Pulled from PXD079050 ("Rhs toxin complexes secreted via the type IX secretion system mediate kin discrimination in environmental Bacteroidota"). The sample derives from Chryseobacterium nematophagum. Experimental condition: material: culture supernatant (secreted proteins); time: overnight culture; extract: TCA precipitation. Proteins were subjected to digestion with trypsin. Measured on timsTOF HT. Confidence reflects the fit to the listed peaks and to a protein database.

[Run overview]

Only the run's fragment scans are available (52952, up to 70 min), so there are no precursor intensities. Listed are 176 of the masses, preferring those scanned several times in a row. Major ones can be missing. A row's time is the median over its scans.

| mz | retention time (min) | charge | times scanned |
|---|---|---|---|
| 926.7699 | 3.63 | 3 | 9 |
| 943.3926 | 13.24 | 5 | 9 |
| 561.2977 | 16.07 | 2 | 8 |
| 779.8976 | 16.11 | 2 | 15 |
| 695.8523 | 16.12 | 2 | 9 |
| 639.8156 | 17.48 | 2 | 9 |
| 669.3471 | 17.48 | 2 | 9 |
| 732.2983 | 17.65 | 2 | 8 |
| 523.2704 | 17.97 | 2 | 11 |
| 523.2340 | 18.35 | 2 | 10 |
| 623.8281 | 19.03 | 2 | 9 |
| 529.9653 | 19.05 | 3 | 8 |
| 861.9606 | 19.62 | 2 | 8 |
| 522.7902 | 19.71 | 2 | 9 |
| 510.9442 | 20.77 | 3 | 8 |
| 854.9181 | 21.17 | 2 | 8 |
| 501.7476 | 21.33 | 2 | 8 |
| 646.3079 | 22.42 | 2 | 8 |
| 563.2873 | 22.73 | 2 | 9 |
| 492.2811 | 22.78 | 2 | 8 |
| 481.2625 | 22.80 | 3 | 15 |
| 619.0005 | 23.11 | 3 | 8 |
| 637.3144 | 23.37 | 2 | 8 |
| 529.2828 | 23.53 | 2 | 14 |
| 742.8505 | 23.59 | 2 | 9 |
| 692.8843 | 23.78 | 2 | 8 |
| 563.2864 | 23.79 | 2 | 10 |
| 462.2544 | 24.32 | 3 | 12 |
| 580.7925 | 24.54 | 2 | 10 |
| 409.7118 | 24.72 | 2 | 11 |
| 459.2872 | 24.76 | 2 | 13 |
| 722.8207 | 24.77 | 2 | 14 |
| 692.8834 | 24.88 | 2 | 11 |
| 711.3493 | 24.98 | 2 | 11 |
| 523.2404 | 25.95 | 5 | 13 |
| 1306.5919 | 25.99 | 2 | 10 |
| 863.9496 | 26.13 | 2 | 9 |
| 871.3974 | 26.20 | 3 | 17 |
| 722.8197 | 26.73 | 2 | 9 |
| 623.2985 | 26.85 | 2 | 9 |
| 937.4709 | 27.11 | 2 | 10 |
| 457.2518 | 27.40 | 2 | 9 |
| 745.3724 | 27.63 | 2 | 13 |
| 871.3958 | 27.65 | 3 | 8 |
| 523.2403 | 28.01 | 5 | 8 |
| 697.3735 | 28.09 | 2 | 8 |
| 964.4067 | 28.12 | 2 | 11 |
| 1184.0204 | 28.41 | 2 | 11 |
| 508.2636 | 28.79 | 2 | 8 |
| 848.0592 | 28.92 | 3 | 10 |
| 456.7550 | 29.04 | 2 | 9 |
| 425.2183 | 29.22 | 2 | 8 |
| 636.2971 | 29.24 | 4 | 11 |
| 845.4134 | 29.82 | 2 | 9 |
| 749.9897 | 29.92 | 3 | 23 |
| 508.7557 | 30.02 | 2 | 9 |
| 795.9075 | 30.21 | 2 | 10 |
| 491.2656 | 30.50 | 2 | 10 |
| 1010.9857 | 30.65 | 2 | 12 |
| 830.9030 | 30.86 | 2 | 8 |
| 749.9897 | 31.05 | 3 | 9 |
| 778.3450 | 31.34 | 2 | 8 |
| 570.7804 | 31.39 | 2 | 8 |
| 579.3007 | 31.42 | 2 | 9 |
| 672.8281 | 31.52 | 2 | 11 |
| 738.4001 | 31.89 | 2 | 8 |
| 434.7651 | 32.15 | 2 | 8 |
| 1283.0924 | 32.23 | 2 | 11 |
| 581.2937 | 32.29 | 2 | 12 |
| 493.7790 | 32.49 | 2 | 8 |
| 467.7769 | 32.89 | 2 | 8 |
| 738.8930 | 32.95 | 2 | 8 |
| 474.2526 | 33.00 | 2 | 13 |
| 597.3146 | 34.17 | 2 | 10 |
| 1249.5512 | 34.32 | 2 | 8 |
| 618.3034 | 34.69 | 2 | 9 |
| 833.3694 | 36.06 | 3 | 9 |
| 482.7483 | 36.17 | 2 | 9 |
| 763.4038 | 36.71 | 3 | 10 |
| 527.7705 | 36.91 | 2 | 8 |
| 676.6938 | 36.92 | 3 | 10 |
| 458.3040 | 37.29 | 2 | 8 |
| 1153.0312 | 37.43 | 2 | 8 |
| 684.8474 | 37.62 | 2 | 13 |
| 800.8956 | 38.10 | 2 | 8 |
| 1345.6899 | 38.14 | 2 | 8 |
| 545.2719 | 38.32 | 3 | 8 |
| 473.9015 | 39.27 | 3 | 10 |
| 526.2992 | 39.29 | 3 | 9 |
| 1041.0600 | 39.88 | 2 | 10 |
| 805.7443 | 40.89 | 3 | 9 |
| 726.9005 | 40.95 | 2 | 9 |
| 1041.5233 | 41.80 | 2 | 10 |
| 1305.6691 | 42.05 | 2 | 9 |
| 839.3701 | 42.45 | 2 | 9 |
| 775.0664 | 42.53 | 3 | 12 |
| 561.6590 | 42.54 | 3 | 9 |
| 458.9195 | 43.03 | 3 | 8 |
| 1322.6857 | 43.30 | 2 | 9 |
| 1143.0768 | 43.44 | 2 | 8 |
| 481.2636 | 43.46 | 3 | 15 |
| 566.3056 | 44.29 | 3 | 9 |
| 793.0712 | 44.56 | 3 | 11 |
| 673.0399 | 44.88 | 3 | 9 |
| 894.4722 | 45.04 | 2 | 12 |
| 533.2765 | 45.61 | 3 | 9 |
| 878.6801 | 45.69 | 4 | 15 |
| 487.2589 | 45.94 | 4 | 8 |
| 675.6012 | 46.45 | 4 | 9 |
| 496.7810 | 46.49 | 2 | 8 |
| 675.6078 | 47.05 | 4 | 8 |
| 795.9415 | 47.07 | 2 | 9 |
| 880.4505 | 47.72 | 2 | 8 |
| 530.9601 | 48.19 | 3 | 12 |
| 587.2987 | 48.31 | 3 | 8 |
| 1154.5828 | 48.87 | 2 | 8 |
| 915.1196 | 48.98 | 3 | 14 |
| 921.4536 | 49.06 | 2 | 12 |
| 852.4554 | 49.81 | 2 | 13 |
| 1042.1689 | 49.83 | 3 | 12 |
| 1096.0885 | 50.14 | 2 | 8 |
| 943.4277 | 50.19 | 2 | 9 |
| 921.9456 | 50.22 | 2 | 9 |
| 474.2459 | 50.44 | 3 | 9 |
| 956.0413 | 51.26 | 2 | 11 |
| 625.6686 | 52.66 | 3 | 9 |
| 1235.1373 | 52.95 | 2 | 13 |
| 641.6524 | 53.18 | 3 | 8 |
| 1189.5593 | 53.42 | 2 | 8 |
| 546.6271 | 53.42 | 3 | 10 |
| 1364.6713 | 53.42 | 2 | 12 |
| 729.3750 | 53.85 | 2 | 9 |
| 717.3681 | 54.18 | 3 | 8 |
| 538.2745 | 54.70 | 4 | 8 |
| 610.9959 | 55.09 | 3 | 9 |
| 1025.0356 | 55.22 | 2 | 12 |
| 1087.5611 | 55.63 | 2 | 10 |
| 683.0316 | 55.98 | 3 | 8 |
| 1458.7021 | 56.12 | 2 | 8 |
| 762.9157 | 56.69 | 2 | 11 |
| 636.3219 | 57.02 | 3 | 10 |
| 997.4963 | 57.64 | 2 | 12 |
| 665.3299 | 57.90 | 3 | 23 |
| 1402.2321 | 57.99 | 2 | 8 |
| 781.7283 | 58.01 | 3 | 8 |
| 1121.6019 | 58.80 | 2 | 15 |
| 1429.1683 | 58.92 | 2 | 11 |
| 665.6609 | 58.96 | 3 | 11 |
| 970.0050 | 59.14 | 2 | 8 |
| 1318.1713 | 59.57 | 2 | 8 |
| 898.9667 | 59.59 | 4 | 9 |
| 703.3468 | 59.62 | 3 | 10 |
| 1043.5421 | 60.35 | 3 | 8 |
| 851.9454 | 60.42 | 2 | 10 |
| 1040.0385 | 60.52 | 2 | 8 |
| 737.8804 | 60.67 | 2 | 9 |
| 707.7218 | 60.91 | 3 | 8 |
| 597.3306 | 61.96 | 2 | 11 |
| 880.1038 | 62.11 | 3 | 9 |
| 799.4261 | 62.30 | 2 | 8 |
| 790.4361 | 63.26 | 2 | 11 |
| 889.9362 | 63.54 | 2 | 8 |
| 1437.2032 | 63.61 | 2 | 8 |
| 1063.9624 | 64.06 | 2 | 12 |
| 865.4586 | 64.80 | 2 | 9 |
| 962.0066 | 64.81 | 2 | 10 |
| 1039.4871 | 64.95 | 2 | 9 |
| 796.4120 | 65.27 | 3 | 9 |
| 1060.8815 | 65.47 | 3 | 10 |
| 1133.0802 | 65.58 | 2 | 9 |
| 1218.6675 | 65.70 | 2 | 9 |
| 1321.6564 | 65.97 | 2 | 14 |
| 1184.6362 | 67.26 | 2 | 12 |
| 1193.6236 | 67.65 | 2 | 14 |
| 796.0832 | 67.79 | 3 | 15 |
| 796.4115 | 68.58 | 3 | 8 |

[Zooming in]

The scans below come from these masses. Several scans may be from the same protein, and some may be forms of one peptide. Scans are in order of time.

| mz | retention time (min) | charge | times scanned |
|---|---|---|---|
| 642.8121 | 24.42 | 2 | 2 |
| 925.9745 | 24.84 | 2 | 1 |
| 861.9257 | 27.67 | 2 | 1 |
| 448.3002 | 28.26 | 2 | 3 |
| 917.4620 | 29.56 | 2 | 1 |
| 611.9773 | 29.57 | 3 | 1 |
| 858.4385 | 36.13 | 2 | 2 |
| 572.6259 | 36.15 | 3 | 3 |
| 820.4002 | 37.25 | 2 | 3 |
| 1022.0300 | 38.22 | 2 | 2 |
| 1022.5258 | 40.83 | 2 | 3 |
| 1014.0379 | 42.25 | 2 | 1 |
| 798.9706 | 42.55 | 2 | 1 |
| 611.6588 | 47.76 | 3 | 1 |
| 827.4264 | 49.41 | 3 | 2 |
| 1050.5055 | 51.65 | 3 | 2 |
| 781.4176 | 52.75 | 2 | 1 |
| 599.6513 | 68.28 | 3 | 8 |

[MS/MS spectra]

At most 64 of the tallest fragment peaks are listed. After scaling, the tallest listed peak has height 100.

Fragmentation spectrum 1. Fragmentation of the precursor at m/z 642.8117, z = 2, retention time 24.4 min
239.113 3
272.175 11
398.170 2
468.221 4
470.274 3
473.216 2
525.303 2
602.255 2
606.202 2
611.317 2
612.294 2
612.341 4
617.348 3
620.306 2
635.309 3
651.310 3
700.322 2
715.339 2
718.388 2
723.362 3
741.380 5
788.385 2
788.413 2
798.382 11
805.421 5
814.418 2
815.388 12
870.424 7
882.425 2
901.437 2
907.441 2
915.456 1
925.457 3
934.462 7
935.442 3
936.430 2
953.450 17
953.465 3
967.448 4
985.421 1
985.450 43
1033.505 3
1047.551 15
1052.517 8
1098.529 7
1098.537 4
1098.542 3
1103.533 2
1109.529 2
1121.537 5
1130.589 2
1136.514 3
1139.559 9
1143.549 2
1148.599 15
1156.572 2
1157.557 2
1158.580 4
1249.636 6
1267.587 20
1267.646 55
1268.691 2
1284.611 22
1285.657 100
Match: WIDEESYSKK, confident
Peak labels: 272.175: a2; 525.303: y4; 612.341: y5; 723.362: y6-18; 741.380: y6; 870.424: y7; 967.448: y8-18; 985.450: y8; 1098.529: y9; 1284.611: precursor

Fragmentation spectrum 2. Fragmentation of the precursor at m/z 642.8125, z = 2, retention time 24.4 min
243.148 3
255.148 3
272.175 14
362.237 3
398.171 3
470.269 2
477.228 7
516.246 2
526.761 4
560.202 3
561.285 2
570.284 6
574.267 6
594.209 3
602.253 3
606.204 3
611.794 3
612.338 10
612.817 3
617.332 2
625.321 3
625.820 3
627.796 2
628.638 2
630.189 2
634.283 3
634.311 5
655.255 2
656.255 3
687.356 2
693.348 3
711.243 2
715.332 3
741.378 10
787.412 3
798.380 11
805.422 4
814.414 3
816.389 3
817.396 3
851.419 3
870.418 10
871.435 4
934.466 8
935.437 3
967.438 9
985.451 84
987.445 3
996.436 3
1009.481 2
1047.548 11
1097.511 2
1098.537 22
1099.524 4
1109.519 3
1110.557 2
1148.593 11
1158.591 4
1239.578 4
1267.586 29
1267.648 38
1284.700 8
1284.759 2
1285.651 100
Same precursor as scan 1 and at about the same time. Shared peaks include that scan's y5, y6, y7, y8 and y9.
Match: WIDEESYSKK, confident
Peak labels: 272.175: a2; 362.237: y3; 612.338: y5; 741.378: y6; 870.418: y7; 967.438: y8-18; 985.451: y8; 1098.537: y9

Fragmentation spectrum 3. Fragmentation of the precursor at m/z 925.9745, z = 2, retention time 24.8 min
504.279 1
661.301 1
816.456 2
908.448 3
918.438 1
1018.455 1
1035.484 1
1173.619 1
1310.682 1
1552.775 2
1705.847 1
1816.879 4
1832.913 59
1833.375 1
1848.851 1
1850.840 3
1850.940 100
Match: QGINQHLEDVNVDNKK, probable
Peak labels: 504.279: y4; 661.301: b6-17; 816.456: y7; 1018.455: b9-17; 1035.484: b9; 1173.619: y10; 1310.682: y11; 1552.775: y13; 1705.847: y15-17; 1850.940: precursor

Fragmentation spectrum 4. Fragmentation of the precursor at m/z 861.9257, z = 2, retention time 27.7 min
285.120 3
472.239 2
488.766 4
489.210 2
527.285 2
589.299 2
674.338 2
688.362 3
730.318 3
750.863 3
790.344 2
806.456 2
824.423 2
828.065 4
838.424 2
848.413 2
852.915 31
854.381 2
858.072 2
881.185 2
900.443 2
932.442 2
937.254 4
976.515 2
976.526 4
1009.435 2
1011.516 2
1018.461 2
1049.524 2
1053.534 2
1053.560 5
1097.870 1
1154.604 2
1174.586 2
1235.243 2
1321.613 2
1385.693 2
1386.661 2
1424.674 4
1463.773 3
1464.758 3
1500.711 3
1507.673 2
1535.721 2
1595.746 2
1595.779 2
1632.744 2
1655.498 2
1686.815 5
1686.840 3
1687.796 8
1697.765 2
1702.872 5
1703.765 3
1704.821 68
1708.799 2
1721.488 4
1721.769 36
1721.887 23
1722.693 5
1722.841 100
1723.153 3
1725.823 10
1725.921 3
Match: QGINQHLEDVNVDNK, probable
Peak labels: 589.299: y5; 674.338: b12(2+); 688.362: y6; 852.915: precursor-18(2+); 932.442: y8; 1018.461: b9-17; 1424.674: y12; 1722.841: precursor

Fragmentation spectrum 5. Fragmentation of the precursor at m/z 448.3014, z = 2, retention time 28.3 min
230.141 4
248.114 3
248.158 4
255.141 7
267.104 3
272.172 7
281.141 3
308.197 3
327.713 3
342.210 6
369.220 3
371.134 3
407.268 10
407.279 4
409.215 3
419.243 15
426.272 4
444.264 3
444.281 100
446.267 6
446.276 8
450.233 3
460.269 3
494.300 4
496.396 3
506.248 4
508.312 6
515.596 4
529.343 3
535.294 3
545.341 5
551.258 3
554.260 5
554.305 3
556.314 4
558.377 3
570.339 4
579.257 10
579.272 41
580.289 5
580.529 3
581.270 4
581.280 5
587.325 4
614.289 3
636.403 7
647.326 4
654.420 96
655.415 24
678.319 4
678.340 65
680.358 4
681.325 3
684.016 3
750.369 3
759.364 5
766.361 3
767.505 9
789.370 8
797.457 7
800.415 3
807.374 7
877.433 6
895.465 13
Match: KIPIPVTK, probable
Peak labels: 248.158: y2; 308.197: internal PIP; 327.713: y6(2+); 407.268: internal PIPV; 426.272: y4-18; 444.281: y4; 508.312: internal PIPVT; 636.403: y6-18; 654.420: y6; 767.505: y7

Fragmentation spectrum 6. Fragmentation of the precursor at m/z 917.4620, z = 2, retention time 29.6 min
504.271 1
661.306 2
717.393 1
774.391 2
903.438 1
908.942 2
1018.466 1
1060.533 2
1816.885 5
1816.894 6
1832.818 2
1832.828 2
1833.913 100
Match: [Gln->pyro-Glu]-QGINQHLEDVNVDNKK, probable
Peak labels: 661.306: b6; 717.393: y6; 774.391: b7; 903.438: b8; 908.942: precursor-17(2+); 1018.466: b9; 1060.533: y9; 1833.913: precursor

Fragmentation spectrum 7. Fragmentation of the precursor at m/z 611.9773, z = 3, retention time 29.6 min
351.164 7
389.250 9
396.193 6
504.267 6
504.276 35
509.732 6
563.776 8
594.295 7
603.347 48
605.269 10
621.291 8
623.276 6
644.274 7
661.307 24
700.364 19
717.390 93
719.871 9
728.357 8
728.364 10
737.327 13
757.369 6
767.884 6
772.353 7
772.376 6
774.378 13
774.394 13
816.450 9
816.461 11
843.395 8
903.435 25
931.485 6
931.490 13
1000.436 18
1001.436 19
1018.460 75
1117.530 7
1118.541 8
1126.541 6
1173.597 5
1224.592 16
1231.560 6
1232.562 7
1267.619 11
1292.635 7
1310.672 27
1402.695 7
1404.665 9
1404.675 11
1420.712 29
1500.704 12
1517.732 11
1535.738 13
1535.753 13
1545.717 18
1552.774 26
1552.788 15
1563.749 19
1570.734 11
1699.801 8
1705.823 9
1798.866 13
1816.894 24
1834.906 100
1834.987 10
Same neutral mass as scan 6, in a different charge state and at about the same time. Recurring here: that scan's b6, b7, b8, b9 and y6.
Match: [Gln->pyro-Glu]-QGINQHLEDVNVDNKK, confident
Peak labels: 389.250: y3; 396.193: b4; 504.276: y4; 509.732: b9(2+); 603.347: y5; 644.274: b6-17; 661.307: b6; 700.364: y6-17; 717.390: y6; 719.871: y12(2+); 757.369: b7-17; 767.884: y13-18(2+); 774.394: b7; 816.461: y7; 903.435: b8; 931.485: y8; 1000.436: b9-18; 1001.436: b9-17; 1018.460: b9; 1117.530: b10; 1118.541: b10+i; 1173.597: y10; 1231.560: b11; 1232.562: b11+i; 1310.672: y11; 1420.712: y12-18; 1535.738: y13-17; 1552.774: y13

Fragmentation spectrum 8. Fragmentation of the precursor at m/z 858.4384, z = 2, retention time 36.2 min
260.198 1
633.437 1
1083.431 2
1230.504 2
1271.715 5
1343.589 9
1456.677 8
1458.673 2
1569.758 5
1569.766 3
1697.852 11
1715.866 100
Match: EAEDHTERDFLILK, probable
Peak labels: 260.198: y2; 633.437: y5; 1083.431: b9; 1230.504: b10; 1271.715: y10; 1343.589: b11; 1456.677: b12; 1569.758: b13; 1715.866: precursor

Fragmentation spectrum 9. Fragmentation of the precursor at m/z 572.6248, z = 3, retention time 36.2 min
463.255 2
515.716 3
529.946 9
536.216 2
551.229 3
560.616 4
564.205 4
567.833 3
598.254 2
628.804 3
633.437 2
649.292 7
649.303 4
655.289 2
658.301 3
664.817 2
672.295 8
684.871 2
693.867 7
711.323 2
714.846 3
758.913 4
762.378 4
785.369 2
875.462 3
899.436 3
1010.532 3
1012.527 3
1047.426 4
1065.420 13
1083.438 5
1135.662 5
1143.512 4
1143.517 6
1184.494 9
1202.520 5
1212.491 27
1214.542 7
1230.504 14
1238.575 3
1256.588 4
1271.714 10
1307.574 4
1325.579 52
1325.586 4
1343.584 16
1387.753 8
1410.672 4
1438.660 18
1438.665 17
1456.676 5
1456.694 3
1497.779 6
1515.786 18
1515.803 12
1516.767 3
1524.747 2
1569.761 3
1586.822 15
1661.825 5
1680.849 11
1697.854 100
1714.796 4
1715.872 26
The same neutral mass as scan 8, at another charge and at about the same time. The peaks in common include scan 8's b9, b10, b11, b12, b13, y5 and y10.
Match: EAEDHTERDFLILK, confident
Peak labels: 564.205: b5-18; 567.833: y9(2+); 633.437: y5; 672.295: b11(2+); 684.871: y11-18(2+); 693.867: y11(2+); 1065.420: b9-18; 1083.438: b9; 1212.491: b10-18; 1230.504: b10; 1271.714: y10; 1325.579: b11-18; 1343.584: b11; 1438.660: b12-18; 1456.676: b12; 1497.779: y12-18; 1515.786: y12; 1569.761: b13; 1586.822: y13; 1715.872: precursor

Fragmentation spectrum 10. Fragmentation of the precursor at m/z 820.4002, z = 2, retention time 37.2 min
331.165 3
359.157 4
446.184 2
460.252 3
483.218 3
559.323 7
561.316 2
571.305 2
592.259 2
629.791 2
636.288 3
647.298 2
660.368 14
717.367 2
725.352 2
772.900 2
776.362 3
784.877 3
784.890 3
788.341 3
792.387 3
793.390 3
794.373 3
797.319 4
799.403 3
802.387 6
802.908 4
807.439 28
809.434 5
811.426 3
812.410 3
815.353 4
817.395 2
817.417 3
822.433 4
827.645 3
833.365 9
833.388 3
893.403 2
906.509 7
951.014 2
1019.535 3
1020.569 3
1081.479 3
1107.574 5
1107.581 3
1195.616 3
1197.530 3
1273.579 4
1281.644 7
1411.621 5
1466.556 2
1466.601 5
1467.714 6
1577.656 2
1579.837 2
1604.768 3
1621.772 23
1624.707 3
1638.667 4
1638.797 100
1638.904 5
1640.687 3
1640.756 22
Match: ATGESSSNVFTGDIVR, confident
Peak labels: 359.157: b4; 446.184: b5; 559.323: y5; 660.368: y6; 725.352: y14-18(2+); 776.362: y15-17(2+); 784.877: y15(2+); 807.439: y7; 815.353: b9-18; 833.365: b9; 906.509: y8; 1081.479: b11; 1107.581: y10; 1281.644: y12; 1467.714: y14

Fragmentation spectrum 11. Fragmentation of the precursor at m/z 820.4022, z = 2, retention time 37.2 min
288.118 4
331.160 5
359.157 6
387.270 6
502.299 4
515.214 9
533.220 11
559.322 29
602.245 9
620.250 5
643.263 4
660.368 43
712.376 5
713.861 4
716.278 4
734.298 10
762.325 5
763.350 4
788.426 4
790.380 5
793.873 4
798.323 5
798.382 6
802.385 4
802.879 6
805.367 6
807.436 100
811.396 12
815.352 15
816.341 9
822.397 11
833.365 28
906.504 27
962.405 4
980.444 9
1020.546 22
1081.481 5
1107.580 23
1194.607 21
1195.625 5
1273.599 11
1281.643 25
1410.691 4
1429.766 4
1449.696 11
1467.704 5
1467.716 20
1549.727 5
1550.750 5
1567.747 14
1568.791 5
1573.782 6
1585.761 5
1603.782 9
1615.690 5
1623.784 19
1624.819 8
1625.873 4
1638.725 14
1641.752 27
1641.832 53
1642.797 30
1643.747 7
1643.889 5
Same precursor as scan 10 and at about the same time. The peaks in common include scan 10's b11, y5, y6, y7, y8, y10, y12 and y14.
Match: ATGESSSNVFTGDIVR, confident
Peak labels: 288.118: internal TGE; 331.160: a4; 359.157: b4; 387.270: y3; 502.299: y4; 515.214: b6-18; 533.220: b6; 559.322: y5; 602.245: b7-18; 620.250: b7; 660.368: y6; 716.278: b8-18; 734.298: b8; 805.367: a9; 807.436: y7; 811.396: precursor-18(2+); 815.352: b9-18; 816.341: b9-17; 833.365: b9; 906.504: y8; 1020.546: y9; 1081.481: b11; 1107.580: y10; 1194.607: y11; 1281.643: y12; 1410.691: y13; 1449.696: y14-18; 1467.704: y14; 1550.750: y15-18

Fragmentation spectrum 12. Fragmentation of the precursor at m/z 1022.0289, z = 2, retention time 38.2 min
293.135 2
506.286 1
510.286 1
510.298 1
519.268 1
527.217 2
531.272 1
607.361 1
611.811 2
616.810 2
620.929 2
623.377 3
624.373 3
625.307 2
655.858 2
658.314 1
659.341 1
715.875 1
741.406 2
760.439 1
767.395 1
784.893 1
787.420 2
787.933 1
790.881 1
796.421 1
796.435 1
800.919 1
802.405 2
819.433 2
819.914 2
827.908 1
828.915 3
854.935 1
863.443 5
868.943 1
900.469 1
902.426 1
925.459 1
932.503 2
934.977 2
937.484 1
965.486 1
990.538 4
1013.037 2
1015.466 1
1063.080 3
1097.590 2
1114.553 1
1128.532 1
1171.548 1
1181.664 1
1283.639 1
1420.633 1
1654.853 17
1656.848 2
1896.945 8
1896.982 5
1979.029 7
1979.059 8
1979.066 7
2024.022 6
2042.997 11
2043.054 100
Match: IGFAPTM[Oxidation]GALHNGHLSLYK, probable
Peak labels: 510.298: y4; 623.377: y5; 760.439: y6; 767.395: b15(2+); 827.908: y15(2+); 854.935: y16-17(2+); 863.443: y16(2+); 965.486: y18(2+); 1013.037: precursor-18(2+); 1181.664: y10; 1283.639: b13; 1654.853: y15; 1896.945: b18; 2043.054: precursor

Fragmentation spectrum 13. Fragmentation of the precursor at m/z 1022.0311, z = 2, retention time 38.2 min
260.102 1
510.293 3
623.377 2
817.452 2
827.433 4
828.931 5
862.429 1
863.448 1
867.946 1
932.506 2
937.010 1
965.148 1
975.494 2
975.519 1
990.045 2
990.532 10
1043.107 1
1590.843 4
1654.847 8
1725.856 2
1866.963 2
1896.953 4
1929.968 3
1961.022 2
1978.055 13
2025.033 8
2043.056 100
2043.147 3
Same precursor as scan 12 and at about the same time. Recurring here: scan 12's b18, y4, y5, y15 and y16(2+).
Match: IGFAPTM[Oxidation]GALHNGHLSLYK, probable
Peak labels: 510.293: y4; 623.377: y5; 817.452: y7; 862.429: b9; 863.448: y16(2+); 975.494: b10; 1590.843: y15-64; 1654.847: y15; 1725.856: y16; 1896.953: b18; 1929.968: y18; 2043.056: precursor

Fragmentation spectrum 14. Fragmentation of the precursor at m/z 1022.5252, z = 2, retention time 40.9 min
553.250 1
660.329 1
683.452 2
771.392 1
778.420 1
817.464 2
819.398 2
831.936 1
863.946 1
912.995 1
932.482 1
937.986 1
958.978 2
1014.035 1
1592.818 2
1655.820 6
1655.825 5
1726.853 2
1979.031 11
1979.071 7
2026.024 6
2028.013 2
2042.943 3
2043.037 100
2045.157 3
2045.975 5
Compared with scan 13, the neutral mass is about 0.99 Da heavier. The peaks in common include that scan's y7. Shifted by that mass, divided by the ion's charge: that scan's y15 to 1655.820, y16 to 1726.853, y16(2+) to 863.946.
Match: IGFAPTM[Oxidation]GALHN[Deamidated]GHLSLYK, possible
Peak labels: 817.464: y7; 819.398: y15-18(2+); 831.936: y16-64(2+); 863.946: y16(2+); 932.482: y8; 1655.820: y15; 1726.853: y16

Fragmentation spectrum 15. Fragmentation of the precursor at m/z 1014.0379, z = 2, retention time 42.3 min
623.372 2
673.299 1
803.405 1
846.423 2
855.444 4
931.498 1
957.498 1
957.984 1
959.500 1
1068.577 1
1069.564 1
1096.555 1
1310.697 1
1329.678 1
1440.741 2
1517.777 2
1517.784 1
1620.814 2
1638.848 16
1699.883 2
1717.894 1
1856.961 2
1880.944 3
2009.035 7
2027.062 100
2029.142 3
Against scan 12, the neutral mass is about 15.98 Da lighter. Shared peaks include that scan's y5. Moved by the same mass, divided by the ion's charge: scan 12's b18 to 1880.944, y15 to 1638.848, y16(2+) to 855.444, y18(2+) to 957.498.
Match: IGFAPTMGALHNGHLSLYK, confident
Peak labels: 623.372: y5; 846.423: b9; 855.444: y16(2+); 931.498: y8; 957.498: y18(2+); 959.500: b10; 1068.577: y9; 1096.555: b11; 1440.741: y13; 1517.777: b15; 1620.814: y15-18; 1638.848: y15; 1699.883: b17-18; 1717.894: b17; 1856.961: y17; 1880.944: b18; 2027.062: precursor

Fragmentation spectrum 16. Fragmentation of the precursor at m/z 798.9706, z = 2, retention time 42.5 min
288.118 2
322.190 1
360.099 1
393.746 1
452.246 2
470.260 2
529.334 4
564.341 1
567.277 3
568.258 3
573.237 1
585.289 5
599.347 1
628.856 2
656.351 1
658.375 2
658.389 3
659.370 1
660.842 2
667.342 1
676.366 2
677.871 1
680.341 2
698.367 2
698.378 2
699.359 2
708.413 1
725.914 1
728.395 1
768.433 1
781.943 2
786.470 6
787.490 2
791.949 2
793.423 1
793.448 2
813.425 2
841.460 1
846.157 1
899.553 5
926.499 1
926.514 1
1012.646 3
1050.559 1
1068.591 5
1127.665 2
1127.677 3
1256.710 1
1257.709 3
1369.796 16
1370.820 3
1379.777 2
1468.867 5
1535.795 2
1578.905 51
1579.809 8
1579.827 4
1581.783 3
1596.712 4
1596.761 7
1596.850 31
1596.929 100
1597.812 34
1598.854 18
Match: QVIEDLIKEPTLAK, confident
Peak labels: 452.246: b4-18; 470.260: b4; 529.334: y5; 564.341: y10(2+); 567.277: b5-18; 568.258: b5-17; 585.289: b5; 628.856: y11(2+); 658.375: y6; 698.367: b6; 725.914: b13(2+); 786.470: y7; 793.448: b7-18; 899.553: y8; 1012.646: y9; 1068.591: b9; 1127.665: y10; 1256.710: y11; 1369.796: y12; 1379.777: b12; 1468.867: y13; 1596.929: precursor

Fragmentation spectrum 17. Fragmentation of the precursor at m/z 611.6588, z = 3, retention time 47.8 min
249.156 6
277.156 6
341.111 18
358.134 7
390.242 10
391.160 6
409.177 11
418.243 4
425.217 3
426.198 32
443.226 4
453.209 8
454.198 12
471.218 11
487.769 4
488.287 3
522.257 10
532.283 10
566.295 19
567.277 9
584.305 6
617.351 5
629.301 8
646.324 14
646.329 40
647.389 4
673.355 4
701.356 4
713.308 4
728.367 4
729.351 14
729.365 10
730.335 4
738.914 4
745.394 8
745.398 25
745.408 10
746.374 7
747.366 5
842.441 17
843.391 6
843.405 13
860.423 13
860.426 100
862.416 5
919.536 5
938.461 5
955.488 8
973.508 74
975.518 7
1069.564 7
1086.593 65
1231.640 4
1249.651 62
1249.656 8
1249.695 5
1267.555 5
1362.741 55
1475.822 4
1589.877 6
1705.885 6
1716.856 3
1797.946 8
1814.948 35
Match: QDNILYLIDVNNKDR, confident
Peak labels: 277.156: internal LY; 341.111: b3-17; 358.134: b3; 390.242: internal ILY; 418.243: y3; 443.226: a4; 453.209: b4-18; 454.198: b4-17; 471.218: b4; 532.283: y4; 566.295: b5-18; 567.277: b5-17; 584.305: b5; 629.301: y5-17; 646.324: y5; 673.355: y11-17(2+); 728.367: y6-17; 729.351: b6-18; 730.335: b6-17; 745.394: y6; 747.366: b6; 842.441: b7-18; 843.391: y7-17; 860.423: y7; 955.488: y8-18; 973.508: y8; 1069.564: y9-17; 1086.593: y9; 1231.640: y10-18; 1249.651: y10; 1362.741: y11; 1475.822: y12; 1589.877: y13

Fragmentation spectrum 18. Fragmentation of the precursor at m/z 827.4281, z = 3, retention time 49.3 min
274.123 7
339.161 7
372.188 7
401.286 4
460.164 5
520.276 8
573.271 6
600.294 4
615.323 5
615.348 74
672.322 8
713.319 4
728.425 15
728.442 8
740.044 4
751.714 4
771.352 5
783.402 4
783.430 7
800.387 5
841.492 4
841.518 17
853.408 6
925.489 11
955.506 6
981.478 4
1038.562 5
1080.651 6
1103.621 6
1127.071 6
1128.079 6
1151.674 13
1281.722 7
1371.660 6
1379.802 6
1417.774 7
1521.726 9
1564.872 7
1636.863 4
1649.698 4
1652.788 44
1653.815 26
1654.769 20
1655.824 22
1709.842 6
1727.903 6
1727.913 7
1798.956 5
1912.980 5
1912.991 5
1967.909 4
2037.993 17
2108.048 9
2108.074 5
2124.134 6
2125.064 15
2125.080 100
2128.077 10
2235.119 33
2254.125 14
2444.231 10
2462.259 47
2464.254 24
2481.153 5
Match: QVQPDNAYFGEKDFQQLAIIR, confident
Peak labels: 339.161: b3-17; 401.286: y3; 751.714: y19(3+); 841.518: y7; 1103.621: y9; 1127.071: y19(2+); 1417.774: y12; 1564.872: y13; 1727.913: y14; 1798.956: y15; 1912.991: y16; 2108.048: y18-17; 2125.064: y18; 2235.119: y19-18

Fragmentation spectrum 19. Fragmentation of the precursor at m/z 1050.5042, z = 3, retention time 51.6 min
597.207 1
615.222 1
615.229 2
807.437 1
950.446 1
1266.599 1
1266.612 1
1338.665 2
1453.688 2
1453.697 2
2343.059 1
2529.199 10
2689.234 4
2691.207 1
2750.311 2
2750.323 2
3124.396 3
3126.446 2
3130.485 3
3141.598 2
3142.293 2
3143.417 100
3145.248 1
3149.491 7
Match: GENVTYVEIFDDKATGESSSNVFTGDIVR, possible
Peak labels: 807.437: y7; 2343.059: b22; 2750.311: y25; 3149.491: precursor

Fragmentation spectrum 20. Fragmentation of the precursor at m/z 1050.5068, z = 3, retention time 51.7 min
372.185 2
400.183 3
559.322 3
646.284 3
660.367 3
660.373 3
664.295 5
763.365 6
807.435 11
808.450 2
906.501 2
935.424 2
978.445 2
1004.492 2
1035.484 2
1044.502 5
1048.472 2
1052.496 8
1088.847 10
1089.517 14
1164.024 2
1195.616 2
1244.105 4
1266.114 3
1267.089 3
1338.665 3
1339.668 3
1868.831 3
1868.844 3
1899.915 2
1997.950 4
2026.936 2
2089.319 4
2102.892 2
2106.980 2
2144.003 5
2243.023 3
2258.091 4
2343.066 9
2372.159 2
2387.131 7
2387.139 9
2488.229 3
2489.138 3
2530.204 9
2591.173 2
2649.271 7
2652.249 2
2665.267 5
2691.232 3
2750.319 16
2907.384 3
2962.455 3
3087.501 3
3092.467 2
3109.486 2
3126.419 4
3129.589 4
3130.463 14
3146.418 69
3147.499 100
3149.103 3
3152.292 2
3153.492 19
Against scan 11, this peptide measures about 1509.71 Da heavier. Recurring here: that scan's y5, y6, y7 and y8. Shifted by that mass: scan 11's b4 to 1868.844 (b17 here), b9 to 2343.066 (b22 here), b11 to 2591.173 (b24 here).
Match: GENVTYVEIFDDKATGESSSNVFTGDIVR, probable
Peak labels: 372.185: a4; 400.183: b4; 559.322: y5; 646.284: b6-18; 660.367: y6; 664.295: b6; 763.365: b7; 807.435: y7; 906.501: y8; 978.445: b18(2+); 1044.502: precursor-18(3+); 1868.844: b17; 1997.950: y19; 2258.091: y21; 2343.066: b22; 2387.139: y22; 2591.173: b24; 2649.271: y24; 2750.319: y25; 3092.467: y28

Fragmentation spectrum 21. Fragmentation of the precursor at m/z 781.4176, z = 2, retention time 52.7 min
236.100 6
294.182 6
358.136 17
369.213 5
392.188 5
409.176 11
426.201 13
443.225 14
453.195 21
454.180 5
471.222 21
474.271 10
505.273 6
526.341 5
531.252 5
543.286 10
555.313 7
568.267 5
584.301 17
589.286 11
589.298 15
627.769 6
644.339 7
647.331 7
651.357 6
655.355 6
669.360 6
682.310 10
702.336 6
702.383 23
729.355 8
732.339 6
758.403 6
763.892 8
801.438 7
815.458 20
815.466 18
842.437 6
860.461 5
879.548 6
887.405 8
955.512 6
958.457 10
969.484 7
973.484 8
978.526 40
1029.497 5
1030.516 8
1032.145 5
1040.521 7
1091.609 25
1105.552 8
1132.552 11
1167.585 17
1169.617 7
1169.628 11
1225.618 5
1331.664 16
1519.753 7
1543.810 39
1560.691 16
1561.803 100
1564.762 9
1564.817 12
Against scan 17, the neutral mass is about 271.13 Da lighter. The peaks in common include scan 17's b3, b4 and b5. Shifted by that mass: that scan's y6 to 474.271 (y4 here), y7 to 589.298 (y5 here), y8 to 702.383 (y6 here), y9 to 815.466 (y7 here), y10 to 978.526 (y8 here).
Match: QDNILYLIDVNNK, confident
Peak labels: 358.136: b3; 443.225: a4; 471.222: b4; 474.271: y4; 584.301: b5; 589.298: y5; 651.357: y11-17(2+); 702.383: y6; 729.355: b6-18; 815.466: y7; 842.437: b7-18; 860.461: b7; 955.512: b8-18; 978.526: y8; 1091.609: y9; 1169.617: b10-18

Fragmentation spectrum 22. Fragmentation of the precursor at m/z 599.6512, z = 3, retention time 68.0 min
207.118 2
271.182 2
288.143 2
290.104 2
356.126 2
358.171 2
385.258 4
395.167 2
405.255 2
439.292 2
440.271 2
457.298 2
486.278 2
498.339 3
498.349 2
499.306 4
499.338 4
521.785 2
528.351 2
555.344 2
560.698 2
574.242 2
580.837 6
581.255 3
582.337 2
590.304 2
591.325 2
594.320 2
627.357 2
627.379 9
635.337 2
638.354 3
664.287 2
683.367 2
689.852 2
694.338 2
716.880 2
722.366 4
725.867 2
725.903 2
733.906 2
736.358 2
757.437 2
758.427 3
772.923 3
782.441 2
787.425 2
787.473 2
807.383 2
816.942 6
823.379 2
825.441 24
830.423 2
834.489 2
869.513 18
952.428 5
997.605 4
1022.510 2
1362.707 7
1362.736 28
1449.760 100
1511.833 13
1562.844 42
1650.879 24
Match: HPSWWLTASLMRSPK, unlikely
Peak labels: 590.304: b10(2+); 807.383: b6; 830.423: y14(2+); 1562.844: y13

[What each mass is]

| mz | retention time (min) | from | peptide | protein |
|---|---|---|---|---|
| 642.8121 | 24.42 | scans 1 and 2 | WIDEESYSKK | Uncharacterized protein (A0A3M7L818) |
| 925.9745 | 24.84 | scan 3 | QGINQHLEDVNVDNKK | Uncharacterized protein (A0A3M7L818) |
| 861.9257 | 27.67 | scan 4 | QGINQHLEDVNVDNK | Uncharacterized protein (A0A3M7L818) |
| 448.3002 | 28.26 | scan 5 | KIPIPVTK | Uncharacterized protein (A0A3M7L818) |
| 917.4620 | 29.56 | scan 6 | [Gln->pyro-Glu]-QGINQHLEDVNVDNKK | Uncharacterized protein (A0A3M7L818) |
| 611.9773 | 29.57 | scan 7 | [Gln->pyro-Glu]-QGINQHLEDVNVDNKK | Uncharacterized protein (A0A3M7L818) |
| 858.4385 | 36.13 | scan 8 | EAEDHTERDFLILK | Uncharacterized protein (A0A3M7L818) |
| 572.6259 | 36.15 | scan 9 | EAEDHTERDFLILK | Uncharacterized protein (A0A3M7L818) |
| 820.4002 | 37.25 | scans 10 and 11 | ATGESSSNVFTGDIVR | Uncharacterized protein (A0A3M7L818) |
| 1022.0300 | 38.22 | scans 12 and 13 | IGFAPTM[Oxidation]GALHNGHLSLYK | panC |
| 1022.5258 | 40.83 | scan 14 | IGFAPTM[Oxidation]GALHN[Deamidated]GHLSLYK (uncertain) | panC, if the peptide is right |
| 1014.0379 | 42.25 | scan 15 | IGFAPTMGALHNGHLSLYK | panC |
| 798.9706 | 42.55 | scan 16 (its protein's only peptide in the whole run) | QVIEDLIKEPTLAK | Endonuclease (A0A3M7LHG1) (rests on one peptide) |
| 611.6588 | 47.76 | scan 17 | QDNILYLIDVNNKDR | Uncharacterized protein (A0A3M7L818) |
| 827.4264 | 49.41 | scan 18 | QVQPDNAYFGEKDFQQLAIIR | panC |
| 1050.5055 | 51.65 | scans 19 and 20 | GENVTYVEIFDDKATGESSSNVFTGDIVR | Uncharacterized protein (A0A3M7L818) |
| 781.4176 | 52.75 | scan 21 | QDNILYLIDVNNK | Uncharacterized protein (A0A3M7L818) |
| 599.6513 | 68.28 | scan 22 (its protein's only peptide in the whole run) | HPSWWLTASLMRSPK (only a guess) | Uncharacterized protein (A0A3M7TIC0), if the peptide is right (rests on one peptide) |

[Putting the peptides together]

- Scans 1, 2, 3, 4, 5, 6, 7, 8, 9, 10, 11, 17, 20 and 21: 9 peptides of Uncharacterized protein (D1632_15090, A0A3M7L818). These scans cover residues 35-50, 56-98, 114-121 and 128-152 of its 152 residues. Scan 19 may belong here too.
- Scans 12, 13, 15 and 18: 2 peptides of Pantothenate synthetase (panC, A0A3M7L8A6). These scans cover residues 24-42 and 140-160 of its 282 residues. Scan 14 may belong here too.